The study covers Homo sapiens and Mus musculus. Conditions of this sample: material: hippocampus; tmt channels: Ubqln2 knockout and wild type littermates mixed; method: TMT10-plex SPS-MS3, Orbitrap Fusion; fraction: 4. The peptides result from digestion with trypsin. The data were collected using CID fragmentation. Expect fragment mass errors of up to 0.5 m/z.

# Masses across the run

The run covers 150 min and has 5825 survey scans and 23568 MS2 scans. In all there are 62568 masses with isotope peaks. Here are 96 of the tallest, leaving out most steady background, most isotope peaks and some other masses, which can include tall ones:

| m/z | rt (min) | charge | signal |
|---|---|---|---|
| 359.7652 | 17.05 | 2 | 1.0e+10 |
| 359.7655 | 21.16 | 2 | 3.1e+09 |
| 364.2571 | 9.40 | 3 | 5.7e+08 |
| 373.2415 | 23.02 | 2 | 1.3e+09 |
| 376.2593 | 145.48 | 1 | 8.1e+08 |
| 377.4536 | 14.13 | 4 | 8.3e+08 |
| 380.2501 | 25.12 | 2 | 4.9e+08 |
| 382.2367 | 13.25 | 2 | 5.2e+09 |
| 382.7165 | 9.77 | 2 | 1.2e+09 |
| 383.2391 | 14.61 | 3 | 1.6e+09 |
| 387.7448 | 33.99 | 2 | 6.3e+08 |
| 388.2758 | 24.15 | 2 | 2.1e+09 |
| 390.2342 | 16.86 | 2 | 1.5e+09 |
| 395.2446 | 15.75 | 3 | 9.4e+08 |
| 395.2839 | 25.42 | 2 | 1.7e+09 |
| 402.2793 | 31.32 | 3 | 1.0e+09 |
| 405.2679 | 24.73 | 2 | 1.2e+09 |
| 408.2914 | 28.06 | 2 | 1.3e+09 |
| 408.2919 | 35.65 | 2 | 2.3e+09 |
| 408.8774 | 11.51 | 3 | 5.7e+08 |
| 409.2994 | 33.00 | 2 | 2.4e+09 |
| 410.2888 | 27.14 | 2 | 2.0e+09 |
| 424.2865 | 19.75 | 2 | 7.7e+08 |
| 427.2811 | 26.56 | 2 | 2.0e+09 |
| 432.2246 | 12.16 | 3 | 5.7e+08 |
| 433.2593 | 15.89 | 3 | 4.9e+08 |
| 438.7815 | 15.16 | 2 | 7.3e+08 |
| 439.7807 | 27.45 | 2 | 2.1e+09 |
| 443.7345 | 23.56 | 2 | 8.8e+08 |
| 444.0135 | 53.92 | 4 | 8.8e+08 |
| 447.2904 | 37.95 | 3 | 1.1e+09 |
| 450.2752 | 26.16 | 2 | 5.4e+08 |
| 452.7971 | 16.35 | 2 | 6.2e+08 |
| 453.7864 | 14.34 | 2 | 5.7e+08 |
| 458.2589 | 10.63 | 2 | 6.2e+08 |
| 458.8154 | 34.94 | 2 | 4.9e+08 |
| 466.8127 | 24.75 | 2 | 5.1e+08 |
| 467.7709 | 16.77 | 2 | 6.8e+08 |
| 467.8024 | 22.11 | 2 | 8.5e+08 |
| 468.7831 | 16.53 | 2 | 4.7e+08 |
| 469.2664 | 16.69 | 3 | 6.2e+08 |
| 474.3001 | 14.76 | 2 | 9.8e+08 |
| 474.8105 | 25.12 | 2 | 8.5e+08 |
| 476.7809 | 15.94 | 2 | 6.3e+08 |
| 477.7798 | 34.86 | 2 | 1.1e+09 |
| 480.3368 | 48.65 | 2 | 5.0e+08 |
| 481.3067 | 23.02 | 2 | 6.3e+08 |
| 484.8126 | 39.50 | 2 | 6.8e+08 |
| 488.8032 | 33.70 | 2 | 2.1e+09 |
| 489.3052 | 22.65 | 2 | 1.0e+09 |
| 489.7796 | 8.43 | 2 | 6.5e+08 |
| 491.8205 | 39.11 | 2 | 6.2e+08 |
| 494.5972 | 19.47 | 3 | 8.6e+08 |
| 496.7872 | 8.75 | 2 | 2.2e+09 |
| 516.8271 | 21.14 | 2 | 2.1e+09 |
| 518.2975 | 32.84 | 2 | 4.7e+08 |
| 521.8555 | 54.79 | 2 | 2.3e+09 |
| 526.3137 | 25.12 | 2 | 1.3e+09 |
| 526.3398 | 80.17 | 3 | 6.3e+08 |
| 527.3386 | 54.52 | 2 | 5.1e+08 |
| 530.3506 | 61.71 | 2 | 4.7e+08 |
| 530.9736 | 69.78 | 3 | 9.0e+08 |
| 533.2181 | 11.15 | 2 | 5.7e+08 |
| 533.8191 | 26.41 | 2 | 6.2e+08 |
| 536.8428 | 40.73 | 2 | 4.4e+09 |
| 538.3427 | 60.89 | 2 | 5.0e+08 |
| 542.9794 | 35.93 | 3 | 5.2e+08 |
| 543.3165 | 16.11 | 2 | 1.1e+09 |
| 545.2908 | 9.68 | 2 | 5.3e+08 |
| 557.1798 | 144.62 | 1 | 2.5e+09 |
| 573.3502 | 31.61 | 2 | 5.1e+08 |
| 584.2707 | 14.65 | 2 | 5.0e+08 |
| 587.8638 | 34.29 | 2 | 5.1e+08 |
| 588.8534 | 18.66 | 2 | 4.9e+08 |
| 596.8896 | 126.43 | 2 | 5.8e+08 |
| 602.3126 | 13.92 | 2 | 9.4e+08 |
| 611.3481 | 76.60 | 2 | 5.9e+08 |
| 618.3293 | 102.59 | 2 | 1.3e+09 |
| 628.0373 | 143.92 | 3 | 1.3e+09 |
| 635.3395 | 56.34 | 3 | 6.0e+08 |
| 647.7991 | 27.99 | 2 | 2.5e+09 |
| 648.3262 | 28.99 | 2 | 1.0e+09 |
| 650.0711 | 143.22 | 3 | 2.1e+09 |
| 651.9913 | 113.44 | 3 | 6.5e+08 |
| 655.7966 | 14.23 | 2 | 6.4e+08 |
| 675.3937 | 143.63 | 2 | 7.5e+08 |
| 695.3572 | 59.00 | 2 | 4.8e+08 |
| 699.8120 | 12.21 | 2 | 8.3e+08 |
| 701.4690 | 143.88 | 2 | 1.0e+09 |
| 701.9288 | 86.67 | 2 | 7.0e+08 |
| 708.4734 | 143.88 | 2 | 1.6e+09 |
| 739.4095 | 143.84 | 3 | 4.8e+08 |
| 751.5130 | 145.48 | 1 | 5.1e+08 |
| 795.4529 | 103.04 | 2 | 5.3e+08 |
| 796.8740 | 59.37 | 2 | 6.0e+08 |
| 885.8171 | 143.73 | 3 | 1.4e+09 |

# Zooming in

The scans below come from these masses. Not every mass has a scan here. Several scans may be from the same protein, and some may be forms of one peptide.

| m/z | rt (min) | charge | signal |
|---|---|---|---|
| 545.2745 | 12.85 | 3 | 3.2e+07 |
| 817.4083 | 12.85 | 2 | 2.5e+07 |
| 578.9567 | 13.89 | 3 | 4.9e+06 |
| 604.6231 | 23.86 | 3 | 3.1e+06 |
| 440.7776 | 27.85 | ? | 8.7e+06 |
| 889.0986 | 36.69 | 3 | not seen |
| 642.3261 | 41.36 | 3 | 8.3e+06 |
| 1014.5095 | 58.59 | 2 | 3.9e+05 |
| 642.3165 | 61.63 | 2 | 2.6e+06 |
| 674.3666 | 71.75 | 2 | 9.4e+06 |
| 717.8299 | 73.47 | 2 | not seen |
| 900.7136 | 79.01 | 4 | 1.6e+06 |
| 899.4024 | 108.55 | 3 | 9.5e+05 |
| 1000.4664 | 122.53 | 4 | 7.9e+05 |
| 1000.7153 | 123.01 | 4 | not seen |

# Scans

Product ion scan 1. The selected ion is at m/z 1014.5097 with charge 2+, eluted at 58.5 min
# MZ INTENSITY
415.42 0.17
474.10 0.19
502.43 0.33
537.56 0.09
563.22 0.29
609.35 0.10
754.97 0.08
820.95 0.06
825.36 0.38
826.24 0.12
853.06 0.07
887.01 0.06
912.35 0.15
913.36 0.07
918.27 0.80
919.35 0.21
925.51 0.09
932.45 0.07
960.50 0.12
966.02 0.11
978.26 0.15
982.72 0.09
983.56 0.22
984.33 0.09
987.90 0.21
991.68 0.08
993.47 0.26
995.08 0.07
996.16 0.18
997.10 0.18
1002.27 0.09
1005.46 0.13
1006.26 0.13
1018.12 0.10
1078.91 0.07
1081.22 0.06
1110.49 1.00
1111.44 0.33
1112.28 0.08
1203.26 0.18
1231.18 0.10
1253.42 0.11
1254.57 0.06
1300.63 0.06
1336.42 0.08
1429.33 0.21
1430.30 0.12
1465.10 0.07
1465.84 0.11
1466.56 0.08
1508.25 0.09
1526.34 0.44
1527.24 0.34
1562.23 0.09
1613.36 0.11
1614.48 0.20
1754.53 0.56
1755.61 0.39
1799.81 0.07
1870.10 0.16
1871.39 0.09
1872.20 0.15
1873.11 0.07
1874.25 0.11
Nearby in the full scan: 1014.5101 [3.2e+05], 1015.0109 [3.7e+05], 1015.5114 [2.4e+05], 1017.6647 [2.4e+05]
Peaks accounted for:
ion	m/z
y5	563.22
y8	918.27
y11	1203.26
y13	1429.33
y14	1526.34
b3	502.43
b6	825.36
b7	912.35
b9	1110.49
b11	1336.42
b12	1465.84
b15	1754.53
y14-H2O++	754.97
b8-H2O	993.47
a3	474.10
prec-H2O++	1005.46
b6 M+1	826.24
b7 M+1	913.36
y8 M+1	919.35
b9 M+1	1111.44
y13 M+1	1430.30
y14 M+1	1527.24
b15 M+1	1755.61
Best match: [TMT6plex]-GQSPPESVVPEESSDVR
Certainty: very high
Runners-up: none

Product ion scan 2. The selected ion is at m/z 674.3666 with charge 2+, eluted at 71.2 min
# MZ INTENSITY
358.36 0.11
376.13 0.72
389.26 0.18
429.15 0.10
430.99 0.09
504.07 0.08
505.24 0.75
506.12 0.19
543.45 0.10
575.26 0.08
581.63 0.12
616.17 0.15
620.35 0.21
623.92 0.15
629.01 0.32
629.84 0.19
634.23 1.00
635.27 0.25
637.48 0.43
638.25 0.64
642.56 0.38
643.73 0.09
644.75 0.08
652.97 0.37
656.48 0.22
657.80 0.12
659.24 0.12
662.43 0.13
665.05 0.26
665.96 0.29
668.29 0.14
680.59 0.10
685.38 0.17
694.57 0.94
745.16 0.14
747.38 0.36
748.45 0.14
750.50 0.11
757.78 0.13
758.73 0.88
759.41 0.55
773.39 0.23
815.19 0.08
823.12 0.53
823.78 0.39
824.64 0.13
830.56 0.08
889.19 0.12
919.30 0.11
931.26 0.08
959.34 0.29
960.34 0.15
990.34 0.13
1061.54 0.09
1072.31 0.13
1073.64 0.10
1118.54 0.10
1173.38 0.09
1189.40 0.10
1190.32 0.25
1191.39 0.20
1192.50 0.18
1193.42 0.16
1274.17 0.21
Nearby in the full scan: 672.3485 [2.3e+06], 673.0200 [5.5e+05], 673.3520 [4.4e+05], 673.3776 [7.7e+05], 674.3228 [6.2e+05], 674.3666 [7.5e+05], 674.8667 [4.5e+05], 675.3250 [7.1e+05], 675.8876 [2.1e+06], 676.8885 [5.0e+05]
Peaks accounted for:
ion	m/z
y3	389.26
y5	575.26
y9	919.30
y10	990.34
y11	1061.54
b2	358.36
b3	429.15
b5	543.45
b6	642.56
b7	773.39
b8	830.56
b9	959.34
a9	931.26
b6 M+1	643.73
b9 M+1	960.34
Best match: [TMT6plex]-GAAGGVMGELTR
Certainty: high
Runners-up: none

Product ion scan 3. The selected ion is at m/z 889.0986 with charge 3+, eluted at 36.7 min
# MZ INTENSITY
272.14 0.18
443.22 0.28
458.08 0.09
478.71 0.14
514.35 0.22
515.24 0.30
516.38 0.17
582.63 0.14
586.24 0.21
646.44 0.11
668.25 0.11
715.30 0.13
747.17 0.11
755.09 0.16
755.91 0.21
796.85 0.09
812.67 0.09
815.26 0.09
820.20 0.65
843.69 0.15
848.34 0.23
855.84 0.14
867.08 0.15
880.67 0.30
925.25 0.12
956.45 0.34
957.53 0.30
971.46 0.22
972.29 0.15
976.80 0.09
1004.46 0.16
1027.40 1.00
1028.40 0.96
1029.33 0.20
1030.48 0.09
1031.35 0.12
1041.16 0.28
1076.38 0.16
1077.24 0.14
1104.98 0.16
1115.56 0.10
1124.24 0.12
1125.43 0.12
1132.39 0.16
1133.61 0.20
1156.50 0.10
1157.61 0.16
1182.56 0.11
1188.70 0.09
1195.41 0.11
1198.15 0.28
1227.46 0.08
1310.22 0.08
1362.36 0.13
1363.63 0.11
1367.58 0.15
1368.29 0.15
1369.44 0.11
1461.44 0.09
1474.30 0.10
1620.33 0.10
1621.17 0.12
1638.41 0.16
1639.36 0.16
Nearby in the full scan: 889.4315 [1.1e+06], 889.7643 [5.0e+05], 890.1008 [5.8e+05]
Peaks accounted for:
ion	m/z
y2	272.14
y5	515.24
y6	586.24
y11	971.46
y14	1156.50
y15	1227.46
y19++	820.20
y20++	855.84
b3	443.22
b4	514.35
b10	956.45
b11	1027.40
b18++	812.67
b19++	848.34
b26++	1104.98
b28-H2O++	1188.70
y4 or y10++	458.08
y26++ or b25++	1076.38
y11 M+1	972.29
Best match: [TMT6plex]-AAAAGGEGAAAPGEQAGGAGAEGAAGGEPR
Certainty: very high
Runners-up: none

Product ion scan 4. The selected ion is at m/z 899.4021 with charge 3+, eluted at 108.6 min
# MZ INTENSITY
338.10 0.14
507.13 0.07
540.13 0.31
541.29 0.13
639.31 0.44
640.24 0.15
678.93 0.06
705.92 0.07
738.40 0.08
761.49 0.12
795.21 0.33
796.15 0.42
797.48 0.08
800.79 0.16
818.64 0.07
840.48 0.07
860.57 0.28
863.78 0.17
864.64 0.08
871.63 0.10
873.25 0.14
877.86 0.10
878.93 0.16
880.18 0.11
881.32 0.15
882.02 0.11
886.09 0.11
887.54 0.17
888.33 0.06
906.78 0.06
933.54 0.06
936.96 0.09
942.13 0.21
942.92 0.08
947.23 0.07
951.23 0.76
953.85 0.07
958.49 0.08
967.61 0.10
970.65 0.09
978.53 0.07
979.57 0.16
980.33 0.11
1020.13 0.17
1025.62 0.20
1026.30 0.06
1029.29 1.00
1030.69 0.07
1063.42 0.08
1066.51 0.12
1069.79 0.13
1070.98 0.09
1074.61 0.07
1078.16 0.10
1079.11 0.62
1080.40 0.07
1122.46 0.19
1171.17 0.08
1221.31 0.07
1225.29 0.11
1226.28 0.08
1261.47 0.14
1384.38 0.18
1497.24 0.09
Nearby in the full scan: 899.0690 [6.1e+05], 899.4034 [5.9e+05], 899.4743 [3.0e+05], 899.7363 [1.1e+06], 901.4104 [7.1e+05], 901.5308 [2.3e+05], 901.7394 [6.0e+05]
Peaks accounted for:
ion	m/z
y2	338.10
y4	540.13
y5	639.31
y6	738.40
y7	795.21
y10	1066.51
b5	761.49
b6	860.57
b7	947.23
b13++	873.25
b16++	979.57
b17++	1029.29
b19++	1122.46
b21++	1261.47
y9-H2O	933.54
b13-H2O++	863.78
b17-H2O++	1020.13
y9 or b15++	951.23
y4 M+1	541.29
y5 M+1	640.24
Best match: [TMT6plex]-ISDSEVSDYDC[Carbamidomethyl]EDGVGVVSDYR with an M+1 precursor
Certainty: high
Runners-up: [TMT6plex]-ISDSEVSDYDC[Carbamidomethyl]DDGIGVVSDYR with an M+1 precursor (very low)

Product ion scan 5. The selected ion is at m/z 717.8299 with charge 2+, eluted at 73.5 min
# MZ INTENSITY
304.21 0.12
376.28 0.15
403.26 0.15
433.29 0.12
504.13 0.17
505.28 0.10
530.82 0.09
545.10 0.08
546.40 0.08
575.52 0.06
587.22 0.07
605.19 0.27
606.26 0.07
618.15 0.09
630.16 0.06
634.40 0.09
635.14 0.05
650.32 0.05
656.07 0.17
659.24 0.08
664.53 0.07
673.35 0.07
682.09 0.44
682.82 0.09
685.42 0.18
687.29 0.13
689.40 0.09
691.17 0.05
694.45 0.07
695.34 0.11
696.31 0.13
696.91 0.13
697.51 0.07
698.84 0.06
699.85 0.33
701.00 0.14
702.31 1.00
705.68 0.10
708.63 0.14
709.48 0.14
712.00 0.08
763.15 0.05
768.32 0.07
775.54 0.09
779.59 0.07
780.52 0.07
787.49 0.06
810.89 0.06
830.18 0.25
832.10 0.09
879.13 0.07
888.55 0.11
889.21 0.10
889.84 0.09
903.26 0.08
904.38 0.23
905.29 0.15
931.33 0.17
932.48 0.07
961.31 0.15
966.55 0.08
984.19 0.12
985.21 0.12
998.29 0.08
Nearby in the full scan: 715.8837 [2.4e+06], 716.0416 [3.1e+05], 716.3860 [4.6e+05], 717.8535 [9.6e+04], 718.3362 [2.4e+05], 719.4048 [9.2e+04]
Peaks accounted for:
ion	m/z
y2	304.21
y3	433.29
y4	504.13
y5	605.19
y7	904.38
b4	403.26
b7	830.18
b8	931.33
y5-H2O	587.22
a8	903.26
prec-H2O++	708.63
y5 M+1	606.26
y7 M+1	905.29
b8 M+1	932.48
Best match: [Acetyl]-SSDAQWLTAEER
Certainty: very high
Runners-up: none

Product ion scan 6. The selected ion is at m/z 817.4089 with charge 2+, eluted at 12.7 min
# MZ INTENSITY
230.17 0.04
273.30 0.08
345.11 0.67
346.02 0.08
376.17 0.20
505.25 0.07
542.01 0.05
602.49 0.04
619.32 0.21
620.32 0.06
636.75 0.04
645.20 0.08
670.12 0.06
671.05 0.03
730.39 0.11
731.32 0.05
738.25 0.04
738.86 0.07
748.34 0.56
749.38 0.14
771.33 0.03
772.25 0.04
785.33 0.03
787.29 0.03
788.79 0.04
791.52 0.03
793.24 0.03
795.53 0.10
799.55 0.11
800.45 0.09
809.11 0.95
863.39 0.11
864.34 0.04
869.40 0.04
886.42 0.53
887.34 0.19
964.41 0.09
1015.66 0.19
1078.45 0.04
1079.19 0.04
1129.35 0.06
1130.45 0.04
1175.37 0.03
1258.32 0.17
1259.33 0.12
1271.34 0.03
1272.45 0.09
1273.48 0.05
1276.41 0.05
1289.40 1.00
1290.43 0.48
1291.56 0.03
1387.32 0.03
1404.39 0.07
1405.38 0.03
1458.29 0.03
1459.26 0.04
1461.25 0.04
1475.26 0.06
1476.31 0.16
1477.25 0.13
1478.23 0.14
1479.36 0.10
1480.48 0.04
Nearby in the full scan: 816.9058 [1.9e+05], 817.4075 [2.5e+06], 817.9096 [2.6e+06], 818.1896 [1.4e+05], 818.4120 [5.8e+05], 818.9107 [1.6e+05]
Peaks accounted for:
ion	m/z
y1	376.17
y2	505.25
y3	619.32
y4	748.34
y5	863.39
y6	964.41
y7	1078.45
y9	1289.40
y9++	645.20
b1	345.11
b5	771.33
b6	886.42
b8	1129.35
y4-H2O	730.39
y9-NH3	1272.45
b6-NH3	869.40
y3 M+1	620.32
y4 M+1	749.38
y5 M+1	864.34
b6 M+1	887.34
b8 M+1	1130.45
y9-NH3 M+1	1273.48
y9 M+1	1290.43
Best match: [TMT6plex]-DPNNTDENEK[TMT6plex]
Certainty: very high
Runners-up: none

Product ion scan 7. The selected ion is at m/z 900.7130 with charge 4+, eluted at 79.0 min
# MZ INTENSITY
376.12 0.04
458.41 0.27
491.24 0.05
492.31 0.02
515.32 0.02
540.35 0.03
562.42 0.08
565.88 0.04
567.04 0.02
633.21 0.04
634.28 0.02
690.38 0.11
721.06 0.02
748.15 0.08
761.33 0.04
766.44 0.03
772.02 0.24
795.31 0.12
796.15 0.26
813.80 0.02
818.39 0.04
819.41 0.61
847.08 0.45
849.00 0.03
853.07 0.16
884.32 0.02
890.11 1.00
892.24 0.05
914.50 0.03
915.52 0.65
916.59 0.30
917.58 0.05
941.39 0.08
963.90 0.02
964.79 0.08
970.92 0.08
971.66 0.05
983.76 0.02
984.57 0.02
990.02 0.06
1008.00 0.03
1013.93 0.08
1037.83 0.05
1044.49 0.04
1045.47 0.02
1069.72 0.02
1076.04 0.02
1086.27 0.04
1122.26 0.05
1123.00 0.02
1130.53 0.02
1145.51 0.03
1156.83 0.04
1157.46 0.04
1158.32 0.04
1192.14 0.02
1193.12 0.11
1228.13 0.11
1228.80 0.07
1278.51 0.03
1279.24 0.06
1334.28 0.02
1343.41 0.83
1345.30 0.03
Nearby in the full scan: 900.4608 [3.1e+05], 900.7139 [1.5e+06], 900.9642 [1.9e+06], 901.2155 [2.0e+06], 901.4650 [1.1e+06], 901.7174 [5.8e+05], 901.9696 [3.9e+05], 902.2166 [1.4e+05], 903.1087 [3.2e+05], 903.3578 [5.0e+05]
Peaks accounted for:
ion	m/z
y2	491.24
y3	562.42
y5	690.38
y6	761.33
y7	818.39
y8	915.52
y8++	458.41
y9	1044.49
y10	1145.51
b10	1130.53
b18++	1086.27
b22++	1228.13
b24++	1343.41
y2 M+1	492.31
y8 M+1	916.59
y9 M+1	1045.47
Best match: [TMT6plex]-EEPASGSAATPAAAEK[TMT6plex]DEAAAATEPGAGAADK[TMT6plex]
Certainty: very high
Runners-up: none

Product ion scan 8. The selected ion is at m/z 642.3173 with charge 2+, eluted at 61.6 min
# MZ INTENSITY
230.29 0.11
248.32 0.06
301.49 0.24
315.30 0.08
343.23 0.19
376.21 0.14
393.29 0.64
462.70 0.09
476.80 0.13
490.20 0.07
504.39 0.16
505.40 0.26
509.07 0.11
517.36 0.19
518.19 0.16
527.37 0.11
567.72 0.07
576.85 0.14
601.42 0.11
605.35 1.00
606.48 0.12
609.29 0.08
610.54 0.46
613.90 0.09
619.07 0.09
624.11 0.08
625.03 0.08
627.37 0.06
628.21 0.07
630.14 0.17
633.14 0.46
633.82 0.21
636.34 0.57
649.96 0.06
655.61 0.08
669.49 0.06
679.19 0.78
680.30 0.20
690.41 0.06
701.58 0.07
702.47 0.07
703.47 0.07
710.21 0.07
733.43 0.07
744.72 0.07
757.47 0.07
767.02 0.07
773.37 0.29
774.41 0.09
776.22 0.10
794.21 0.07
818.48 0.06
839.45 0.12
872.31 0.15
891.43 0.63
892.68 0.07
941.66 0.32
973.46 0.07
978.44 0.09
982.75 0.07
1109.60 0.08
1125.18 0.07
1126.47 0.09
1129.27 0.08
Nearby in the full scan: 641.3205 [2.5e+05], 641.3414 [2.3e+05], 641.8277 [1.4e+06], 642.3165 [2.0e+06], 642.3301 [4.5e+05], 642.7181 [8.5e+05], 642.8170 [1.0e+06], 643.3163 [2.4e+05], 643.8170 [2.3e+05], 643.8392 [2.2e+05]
Peaks accounted for:
ion	m/z
y3	393.29
y6	679.19
y7	794.21
y8	941.66
b1	343.23
b3	605.35
b6	891.43
b7	978.44
b8	1109.60
y3-NH3	376.21
a1	315.30
b5 or y7-H2O	776.22
prec-H2O++	633.14
b3 M+1	606.48
y6 M+1	680.30
Best match: [TMT6plex]-IFDGNDSMR
Certainty: very high
Runners-up: none

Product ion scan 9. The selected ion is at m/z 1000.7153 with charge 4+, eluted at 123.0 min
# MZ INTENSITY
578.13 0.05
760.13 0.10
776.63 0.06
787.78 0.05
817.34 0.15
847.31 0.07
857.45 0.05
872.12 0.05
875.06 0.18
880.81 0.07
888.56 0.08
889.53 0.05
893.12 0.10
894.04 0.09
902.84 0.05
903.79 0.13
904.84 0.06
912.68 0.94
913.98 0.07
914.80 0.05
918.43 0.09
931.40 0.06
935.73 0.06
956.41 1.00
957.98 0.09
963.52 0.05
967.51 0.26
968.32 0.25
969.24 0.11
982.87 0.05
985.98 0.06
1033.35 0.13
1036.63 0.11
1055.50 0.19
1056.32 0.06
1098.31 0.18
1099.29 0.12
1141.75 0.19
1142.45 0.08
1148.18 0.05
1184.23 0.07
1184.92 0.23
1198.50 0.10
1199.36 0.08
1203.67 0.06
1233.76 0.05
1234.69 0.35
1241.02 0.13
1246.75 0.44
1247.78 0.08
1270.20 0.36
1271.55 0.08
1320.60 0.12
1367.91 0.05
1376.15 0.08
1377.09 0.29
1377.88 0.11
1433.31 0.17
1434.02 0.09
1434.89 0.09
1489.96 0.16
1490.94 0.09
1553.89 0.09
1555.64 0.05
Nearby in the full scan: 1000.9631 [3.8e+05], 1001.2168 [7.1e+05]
Peaks accounted for:
ion	m/z
y5	578.13
y8	893.12
b11++	776.63
b15++	1033.35
b17++	1148.18
b18++	1198.50
b21++	1320.60
b22++	1377.09
b23++	1433.31
b24++	1489.96
b25++	1553.89
Best match: [TMT6plex]-AAC[Carbamidomethyl]EQLHQQQQQQQEETTAATLLLQGEEEGEED with an M+1 precursor
Certainty: low
Runners-up: [TMT6plex]-AAC[Carbamidomethyl]EQ[Deamidated]LHQQQQQQQEETTAATLLLQGEEEGEED (very low)

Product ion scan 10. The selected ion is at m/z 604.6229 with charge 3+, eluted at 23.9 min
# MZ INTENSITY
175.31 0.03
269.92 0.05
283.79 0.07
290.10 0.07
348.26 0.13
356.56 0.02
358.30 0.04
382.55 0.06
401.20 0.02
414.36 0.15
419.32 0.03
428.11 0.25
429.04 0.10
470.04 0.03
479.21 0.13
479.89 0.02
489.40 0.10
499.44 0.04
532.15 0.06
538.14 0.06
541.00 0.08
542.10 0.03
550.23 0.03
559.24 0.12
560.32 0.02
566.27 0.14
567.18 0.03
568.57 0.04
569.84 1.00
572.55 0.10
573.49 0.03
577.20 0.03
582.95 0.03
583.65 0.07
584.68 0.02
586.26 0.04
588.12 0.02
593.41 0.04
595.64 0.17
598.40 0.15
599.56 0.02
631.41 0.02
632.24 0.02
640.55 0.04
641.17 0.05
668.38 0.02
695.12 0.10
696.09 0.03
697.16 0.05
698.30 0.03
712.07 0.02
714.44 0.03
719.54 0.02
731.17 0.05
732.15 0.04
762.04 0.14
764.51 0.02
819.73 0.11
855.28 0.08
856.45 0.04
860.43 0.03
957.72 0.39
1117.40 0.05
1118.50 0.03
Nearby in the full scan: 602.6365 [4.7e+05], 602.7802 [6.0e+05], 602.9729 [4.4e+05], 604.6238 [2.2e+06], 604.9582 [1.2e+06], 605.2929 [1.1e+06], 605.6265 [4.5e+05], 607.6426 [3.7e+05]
Peaks accounted for:
ion	m/z
y2	290.10
y4	532.15
y6	731.17
y7	860.43
y8	957.72
y8++	479.21
y9	1117.40
y9++	559.24
b1	358.30
b3	566.27
b4	695.12
b4++	348.26
b5	855.28
b5++	428.11
b7++	541.00
b10++	697.16
b11++	762.04
b12++	819.73
y5-NH3	586.26
a3	538.14
b3 M+1	567.18
b4 M+1	696.09
b5 M+1	856.45
y9 M+1	1118.50
Best match: [TMT6plex]-QAHEC[Carbamidomethyl]PEQALEDR
Certainty: very high
Runners-up: none

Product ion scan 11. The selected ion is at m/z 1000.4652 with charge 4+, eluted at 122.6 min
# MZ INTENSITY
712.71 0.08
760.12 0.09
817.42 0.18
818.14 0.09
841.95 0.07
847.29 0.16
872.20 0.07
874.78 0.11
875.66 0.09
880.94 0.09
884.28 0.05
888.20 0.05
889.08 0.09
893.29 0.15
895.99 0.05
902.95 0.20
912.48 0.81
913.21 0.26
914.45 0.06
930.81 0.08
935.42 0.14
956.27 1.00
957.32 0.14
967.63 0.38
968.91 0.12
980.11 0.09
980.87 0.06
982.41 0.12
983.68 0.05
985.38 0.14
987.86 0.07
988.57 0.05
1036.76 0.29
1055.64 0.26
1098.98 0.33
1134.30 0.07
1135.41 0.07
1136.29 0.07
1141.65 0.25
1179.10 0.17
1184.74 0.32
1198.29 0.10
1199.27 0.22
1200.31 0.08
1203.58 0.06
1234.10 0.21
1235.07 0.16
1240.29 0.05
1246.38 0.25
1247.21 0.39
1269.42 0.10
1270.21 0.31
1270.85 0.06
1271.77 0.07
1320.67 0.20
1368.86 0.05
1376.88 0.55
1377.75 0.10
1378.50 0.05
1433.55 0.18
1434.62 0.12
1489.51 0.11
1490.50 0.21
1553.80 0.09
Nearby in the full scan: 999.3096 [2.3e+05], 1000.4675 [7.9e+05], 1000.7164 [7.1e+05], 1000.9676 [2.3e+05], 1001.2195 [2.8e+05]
Peaks accounted for:
ion	m/z
y8	893.29
y10	1134.30
y11	1247.21
b19++	1234.10
b22++	1376.88
b23++	1433.55
b25++	1553.80
Best match: [TMT6plex]-AAC[Carbamidomethyl]EQLHQQQQQQQEETTAATLLLQGEEEGEED
Certainty: high
Runners-up: none

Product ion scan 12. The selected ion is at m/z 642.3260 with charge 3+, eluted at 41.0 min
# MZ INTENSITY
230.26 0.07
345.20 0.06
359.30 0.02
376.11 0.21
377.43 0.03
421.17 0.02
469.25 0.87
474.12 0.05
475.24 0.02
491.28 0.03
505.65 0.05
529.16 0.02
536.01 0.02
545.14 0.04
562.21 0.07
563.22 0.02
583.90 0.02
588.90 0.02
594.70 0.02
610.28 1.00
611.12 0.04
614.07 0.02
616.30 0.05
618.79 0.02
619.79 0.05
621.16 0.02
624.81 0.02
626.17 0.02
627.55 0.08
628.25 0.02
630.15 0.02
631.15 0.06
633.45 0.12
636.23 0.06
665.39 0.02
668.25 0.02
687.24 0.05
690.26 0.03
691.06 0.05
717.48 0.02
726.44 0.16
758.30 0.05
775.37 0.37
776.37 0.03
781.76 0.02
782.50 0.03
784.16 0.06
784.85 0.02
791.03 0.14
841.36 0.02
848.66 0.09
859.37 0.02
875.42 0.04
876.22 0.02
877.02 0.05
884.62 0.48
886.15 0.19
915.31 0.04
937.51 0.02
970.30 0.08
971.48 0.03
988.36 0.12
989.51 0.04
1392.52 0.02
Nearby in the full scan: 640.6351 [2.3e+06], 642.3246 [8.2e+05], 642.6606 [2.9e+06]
Peaks accounted for: no ion series assigned
Best match: no reliable match

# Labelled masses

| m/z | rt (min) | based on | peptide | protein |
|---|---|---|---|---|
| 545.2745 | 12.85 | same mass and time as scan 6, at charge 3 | [TMT6plex]-DPNNTDENEK[TMT6plex] | Stxbp5l |
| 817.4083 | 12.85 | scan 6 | [TMT6plex]-DPNNTDENEK[TMT6plex] | Stxbp5l |
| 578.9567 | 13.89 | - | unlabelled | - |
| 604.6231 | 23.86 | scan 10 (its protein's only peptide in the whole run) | [TMT6plex]-QAHEC[Carbamidomethyl]PEQALEDR | Neto2 (rests on one peptide) |
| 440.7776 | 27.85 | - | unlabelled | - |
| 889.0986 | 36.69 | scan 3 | [TMT6plex]-AAAAGGEGAAAPGEQAGGAGAEGAAGGEPR | Marcks |
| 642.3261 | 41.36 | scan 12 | unlabelled | - |
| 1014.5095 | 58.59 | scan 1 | [TMT6plex]-GQSPPESVVPEESSDVR | Lmtk2 |
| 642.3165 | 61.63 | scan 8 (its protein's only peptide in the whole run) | [TMT6plex]-IFDGNDSMR | Dgkq (rests on one peptide) |
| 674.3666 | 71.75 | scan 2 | [TMT6plex]-GAAGGVMGELTR | Stxbp5l |
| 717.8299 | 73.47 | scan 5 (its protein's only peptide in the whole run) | [Acetyl]-SSDAQWLTAEER | Pcbd2 (rests on one peptide) |
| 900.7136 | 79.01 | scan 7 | [TMT6plex]-EEPASGSAATPAAAEK[TMT6plex]DEAAAATEPGAGAADK[TMT6plex] | Marcks |
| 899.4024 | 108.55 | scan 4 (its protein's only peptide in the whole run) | [TMT6plex]-ISDSEVSDYDC[Carbamidomethyl]EDGVGVVSDYR with an M+1 precursor | Rims2 (rests on one peptide) |
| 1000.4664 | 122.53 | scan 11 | [TMT6plex]-AAC[Carbamidomethyl]EQLHQQQQQQQEETTAATLLLQGEEEGEED | Pura |
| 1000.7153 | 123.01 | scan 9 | [TMT6plex]-AAC[Carbamidomethyl]EQLHQQQQQQQEETTAATLLLQGEEEGEED with an M+1 precursor (uncertain) | Pura, if the peptide is right |

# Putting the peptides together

- Scans 2 and 6: 2 peptides of Syntaxin-binding protein 5-like (Stxbp5l, Q5DQR4). These scans cover residues 917-926 and 1126-1137 of its 1185 residues.
- Scans 3 and 7: 2 peptides of Myristoylated alanine-rich C-kinase substrate (Marcks, P26645). These scans cover residues 70-101 and 190-219 of its 309 residues.